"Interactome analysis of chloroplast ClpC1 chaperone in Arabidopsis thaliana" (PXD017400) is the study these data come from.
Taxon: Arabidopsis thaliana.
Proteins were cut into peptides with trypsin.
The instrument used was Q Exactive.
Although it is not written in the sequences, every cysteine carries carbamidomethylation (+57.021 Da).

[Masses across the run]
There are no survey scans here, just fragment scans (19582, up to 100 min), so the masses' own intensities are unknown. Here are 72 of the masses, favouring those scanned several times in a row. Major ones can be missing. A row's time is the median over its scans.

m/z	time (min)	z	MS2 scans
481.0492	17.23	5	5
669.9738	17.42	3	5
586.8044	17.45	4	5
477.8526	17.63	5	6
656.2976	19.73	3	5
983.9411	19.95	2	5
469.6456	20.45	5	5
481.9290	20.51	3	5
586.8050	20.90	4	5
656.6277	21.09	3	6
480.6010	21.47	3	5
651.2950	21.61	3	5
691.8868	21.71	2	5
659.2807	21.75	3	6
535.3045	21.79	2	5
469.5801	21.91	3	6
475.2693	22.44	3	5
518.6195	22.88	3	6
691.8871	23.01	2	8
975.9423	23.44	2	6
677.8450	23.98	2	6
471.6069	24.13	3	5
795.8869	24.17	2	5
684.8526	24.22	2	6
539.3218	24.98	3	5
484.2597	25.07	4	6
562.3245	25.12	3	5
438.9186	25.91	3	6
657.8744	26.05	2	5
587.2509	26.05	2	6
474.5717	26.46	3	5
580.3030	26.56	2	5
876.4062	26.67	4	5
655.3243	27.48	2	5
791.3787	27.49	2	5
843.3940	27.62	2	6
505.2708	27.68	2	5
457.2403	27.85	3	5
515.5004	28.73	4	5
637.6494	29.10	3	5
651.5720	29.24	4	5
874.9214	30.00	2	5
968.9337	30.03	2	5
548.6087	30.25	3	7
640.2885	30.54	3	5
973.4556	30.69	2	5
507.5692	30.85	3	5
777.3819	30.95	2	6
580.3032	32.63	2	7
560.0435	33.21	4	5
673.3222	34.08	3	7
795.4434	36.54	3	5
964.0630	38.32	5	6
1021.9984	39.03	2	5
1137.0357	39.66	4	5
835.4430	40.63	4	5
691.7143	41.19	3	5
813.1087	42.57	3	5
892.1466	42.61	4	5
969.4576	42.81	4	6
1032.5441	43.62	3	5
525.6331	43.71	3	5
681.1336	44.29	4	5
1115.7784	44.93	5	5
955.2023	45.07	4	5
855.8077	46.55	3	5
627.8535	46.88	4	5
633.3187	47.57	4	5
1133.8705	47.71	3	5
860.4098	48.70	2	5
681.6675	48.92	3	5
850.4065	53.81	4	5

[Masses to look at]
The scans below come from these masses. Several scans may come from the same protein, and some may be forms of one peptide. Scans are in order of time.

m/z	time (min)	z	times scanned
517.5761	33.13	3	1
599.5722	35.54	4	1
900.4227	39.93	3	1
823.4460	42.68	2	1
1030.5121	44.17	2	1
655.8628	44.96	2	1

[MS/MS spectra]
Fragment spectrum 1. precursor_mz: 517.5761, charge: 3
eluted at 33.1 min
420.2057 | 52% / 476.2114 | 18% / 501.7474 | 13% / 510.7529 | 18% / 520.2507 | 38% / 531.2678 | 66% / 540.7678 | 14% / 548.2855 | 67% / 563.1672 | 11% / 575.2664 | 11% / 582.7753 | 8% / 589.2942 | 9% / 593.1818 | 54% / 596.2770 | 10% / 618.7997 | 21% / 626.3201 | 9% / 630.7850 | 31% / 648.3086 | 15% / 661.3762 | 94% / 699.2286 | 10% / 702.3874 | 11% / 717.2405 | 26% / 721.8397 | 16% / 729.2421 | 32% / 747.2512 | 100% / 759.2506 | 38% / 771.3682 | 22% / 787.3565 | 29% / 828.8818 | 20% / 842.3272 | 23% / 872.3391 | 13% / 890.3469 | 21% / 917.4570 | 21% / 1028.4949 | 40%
Assignment: no reliable match

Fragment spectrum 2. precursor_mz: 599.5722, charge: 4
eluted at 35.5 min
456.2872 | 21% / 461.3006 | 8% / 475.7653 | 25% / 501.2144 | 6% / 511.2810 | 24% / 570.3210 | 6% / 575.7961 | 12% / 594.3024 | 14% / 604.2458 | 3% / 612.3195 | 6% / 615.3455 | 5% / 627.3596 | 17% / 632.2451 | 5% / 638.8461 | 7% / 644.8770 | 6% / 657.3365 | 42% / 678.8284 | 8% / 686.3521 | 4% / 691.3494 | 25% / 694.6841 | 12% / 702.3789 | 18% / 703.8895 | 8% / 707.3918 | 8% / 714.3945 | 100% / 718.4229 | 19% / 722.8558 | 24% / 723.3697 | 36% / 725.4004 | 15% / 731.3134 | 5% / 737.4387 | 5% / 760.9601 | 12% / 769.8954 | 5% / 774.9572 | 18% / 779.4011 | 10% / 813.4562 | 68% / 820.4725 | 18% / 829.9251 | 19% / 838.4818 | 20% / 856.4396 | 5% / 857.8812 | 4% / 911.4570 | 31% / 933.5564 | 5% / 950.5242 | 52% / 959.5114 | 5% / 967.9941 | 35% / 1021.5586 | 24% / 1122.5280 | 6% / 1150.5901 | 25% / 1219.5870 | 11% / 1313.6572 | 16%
Assignment: LLPHLYTLMYEAHVSGNPIAR
Assignment confidence: firm
From: Maltase (AT9943_LOCUS18913, A0A7G2FDZ4)
Annotation:
456.2872: y4
475.7653: y9^2
501.2144: YEAH internal
511.2810: y10^2
575.7961: y11^2
612.3195: PHLYT internal
627.3596: y6
657.3365: y12^2
691.3494: y18^3
714.3945: y7
722.8558: y13^2
723.3697: b12^2
725.4004: PHLYTL internal
737.4387: b6
779.4011: y14^2
813.4562: y8
820.4725: b7-18
829.9251: y15^2
838.4818: b7
911.4570: y16^2
933.5564: b8-18
950.5242: y9
967.9941: y17^2
1021.5586: y10
1150.5901: y11
1313.6572: y12

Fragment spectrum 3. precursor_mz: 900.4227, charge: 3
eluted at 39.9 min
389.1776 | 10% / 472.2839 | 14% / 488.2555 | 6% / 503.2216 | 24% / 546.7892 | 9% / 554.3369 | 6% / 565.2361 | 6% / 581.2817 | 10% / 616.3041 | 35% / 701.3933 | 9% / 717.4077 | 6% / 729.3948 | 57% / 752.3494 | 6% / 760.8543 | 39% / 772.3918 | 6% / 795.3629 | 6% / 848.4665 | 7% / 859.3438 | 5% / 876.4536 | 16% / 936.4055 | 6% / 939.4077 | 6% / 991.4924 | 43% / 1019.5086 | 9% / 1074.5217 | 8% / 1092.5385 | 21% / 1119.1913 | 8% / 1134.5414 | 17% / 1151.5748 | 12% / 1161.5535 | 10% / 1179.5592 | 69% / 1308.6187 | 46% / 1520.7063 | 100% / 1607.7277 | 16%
Assignment: RSSGDILFDTSPDSSDSNTYFIFK
Assignment confidence: firm
From: Maltase (AT9943_LOCUS18913, A0A7G2FDZ4)
Annotation:
503.2216: b5
554.3369: y4
581.2817: b11-18^2
616.3041: b6
701.3933: a7
717.4077: y5
729.3948: b7
752.3494: y13-17^2
760.8543: y13^2
795.3629: y14-18^2
848.4665: a8
876.4536: b8
991.4924: b9
1019.5086: y8
1074.5217: b10-18
1092.5385: b10
1134.5414: y9
1151.5748: a11
1161.5535: b11-18
1179.5592: b11
1308.6187: y11
1520.7063: y13
1607.7277: y14

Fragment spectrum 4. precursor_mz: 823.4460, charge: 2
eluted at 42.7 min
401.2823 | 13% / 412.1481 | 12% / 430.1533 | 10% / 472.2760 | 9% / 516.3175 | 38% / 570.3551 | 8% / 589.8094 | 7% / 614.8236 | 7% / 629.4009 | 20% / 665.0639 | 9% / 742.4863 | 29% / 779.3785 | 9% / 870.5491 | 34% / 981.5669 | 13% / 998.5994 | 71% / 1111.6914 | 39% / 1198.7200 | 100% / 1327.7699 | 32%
Assignment: SGSSESLQQLIDIIR
Assignment confidence: firm
From: Transcription regulator (NOT1, F4HVV6)
Annotation:
430.1533: b5-18
516.3175: y4
629.4009: y5
742.4863: y6
870.5491: y7
981.5669: y8-17
998.5994: y8
1111.6914: y9
1198.7200: y10
1327.7699: y11

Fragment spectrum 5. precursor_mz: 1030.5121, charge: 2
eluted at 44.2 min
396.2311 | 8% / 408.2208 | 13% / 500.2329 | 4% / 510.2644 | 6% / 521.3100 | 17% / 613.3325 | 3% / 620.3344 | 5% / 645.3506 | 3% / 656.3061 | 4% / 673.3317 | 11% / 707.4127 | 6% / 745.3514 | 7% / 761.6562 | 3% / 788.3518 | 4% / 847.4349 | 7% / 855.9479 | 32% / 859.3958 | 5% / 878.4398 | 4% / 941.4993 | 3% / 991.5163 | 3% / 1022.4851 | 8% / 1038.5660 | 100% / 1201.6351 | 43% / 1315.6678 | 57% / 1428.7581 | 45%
Assignment: FSDPGQLNYPSFSVLFGGK
Assignment confidence: firm
From: Subtilisin-like protease SBT1.8 (SBT1.8, Q9ZUF6)
Annotation:
408.2208: y4
510.2644: PGQLN internal
521.3100: y5
673.3317: PGQLNY internal
707.4127: y7
745.3514: b7
847.4349: y16-17^2
855.9479: y16^2
859.3958: b8
941.4993: y9
1038.5660: y10
1201.6351: y11
1315.6678: y12
1428.7581: y13

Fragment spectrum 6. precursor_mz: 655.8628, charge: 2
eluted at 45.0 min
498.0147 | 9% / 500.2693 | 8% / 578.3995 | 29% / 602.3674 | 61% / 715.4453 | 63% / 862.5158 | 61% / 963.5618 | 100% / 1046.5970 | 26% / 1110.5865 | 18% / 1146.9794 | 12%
Assignment: SLM(ox)TFLSNILR
Assignment confidence: firm
From: Coatomer subunit gamma (At4g34450, Q0WW26)
Annotation:
602.3674: y5
715.4453: y6
862.5158: y7
963.5618: y8
1046.5970: y9-64
1110.5865: y9

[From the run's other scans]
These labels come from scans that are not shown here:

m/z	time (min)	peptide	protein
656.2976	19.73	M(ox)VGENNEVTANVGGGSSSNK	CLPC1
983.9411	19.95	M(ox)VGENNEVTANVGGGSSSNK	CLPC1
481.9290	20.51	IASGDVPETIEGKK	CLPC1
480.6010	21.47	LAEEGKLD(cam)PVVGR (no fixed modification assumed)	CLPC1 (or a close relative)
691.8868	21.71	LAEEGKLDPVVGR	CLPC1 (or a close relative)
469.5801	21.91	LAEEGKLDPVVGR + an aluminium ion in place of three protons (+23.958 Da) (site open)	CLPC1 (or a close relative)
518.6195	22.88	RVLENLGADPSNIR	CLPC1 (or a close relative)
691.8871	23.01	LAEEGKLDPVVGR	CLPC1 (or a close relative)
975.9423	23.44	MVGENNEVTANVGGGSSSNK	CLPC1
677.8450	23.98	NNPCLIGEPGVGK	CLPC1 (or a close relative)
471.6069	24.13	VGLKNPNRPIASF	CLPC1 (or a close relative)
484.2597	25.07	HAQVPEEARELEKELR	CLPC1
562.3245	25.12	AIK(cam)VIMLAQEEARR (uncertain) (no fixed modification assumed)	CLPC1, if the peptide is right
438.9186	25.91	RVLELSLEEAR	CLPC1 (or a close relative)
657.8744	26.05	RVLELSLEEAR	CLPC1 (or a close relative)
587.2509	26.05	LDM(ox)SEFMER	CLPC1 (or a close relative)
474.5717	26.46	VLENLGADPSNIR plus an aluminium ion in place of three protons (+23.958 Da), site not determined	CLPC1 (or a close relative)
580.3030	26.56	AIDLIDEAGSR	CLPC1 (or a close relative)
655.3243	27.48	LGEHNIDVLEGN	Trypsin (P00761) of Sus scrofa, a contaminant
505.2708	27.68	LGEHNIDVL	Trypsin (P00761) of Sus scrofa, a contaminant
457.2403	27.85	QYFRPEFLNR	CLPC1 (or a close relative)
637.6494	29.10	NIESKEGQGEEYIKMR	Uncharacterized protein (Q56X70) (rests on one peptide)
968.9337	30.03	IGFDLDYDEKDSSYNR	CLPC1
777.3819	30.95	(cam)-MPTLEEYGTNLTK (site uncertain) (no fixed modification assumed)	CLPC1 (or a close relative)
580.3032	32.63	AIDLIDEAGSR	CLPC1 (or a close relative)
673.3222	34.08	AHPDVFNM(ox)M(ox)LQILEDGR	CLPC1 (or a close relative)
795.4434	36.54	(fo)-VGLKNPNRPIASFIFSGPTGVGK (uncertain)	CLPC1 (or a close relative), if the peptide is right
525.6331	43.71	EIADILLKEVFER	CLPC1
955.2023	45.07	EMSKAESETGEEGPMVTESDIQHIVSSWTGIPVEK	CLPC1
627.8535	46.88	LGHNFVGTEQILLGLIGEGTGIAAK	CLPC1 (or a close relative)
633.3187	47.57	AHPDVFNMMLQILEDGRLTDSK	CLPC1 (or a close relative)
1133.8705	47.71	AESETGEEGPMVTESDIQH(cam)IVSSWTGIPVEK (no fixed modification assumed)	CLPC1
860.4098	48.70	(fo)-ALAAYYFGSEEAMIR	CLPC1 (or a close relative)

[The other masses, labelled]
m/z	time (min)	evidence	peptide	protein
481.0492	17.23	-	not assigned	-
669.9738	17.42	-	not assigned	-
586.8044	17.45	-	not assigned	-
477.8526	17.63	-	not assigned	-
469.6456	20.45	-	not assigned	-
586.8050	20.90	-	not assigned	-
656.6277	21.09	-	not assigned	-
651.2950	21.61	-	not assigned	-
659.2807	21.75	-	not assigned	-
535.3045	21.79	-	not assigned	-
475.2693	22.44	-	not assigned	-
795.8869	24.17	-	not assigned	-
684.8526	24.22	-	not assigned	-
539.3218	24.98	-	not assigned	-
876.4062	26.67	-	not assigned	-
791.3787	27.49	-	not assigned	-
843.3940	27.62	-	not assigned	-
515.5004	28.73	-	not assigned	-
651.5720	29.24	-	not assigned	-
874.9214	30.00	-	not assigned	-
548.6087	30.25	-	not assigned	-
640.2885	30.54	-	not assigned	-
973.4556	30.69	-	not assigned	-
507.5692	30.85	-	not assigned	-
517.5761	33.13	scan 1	not assigned	-
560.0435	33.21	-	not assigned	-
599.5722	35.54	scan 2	LLPHLYTLMYEAHVSGNPIAR	Maltase (A0A7G2FDZ4)
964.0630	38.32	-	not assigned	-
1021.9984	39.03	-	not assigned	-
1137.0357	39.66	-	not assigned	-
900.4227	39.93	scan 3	RSSGDILFDTSPDSSDSNTYFIFK	Maltase (A0A7G2FDZ4)
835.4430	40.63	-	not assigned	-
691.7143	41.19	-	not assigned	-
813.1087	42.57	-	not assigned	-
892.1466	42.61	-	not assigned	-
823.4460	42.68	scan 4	SGSSESLQQLIDIIR	NOT1
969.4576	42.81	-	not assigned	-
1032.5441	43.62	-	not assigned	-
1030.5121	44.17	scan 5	FSDPGQLNYPSFSVLFGGK	SBT1.8
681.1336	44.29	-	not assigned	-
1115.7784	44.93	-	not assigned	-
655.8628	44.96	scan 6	SLM(ox)TFLSNILR	At4g34450
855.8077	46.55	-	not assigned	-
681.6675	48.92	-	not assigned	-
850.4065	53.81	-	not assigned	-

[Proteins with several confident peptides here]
- Scans 2 and 3: 2 peptides of Maltase (AT9943_LOCUS18913, A0A7G2FDZ4). These scans cover residues 576-599 and 1068-1088 of its 1324 residues.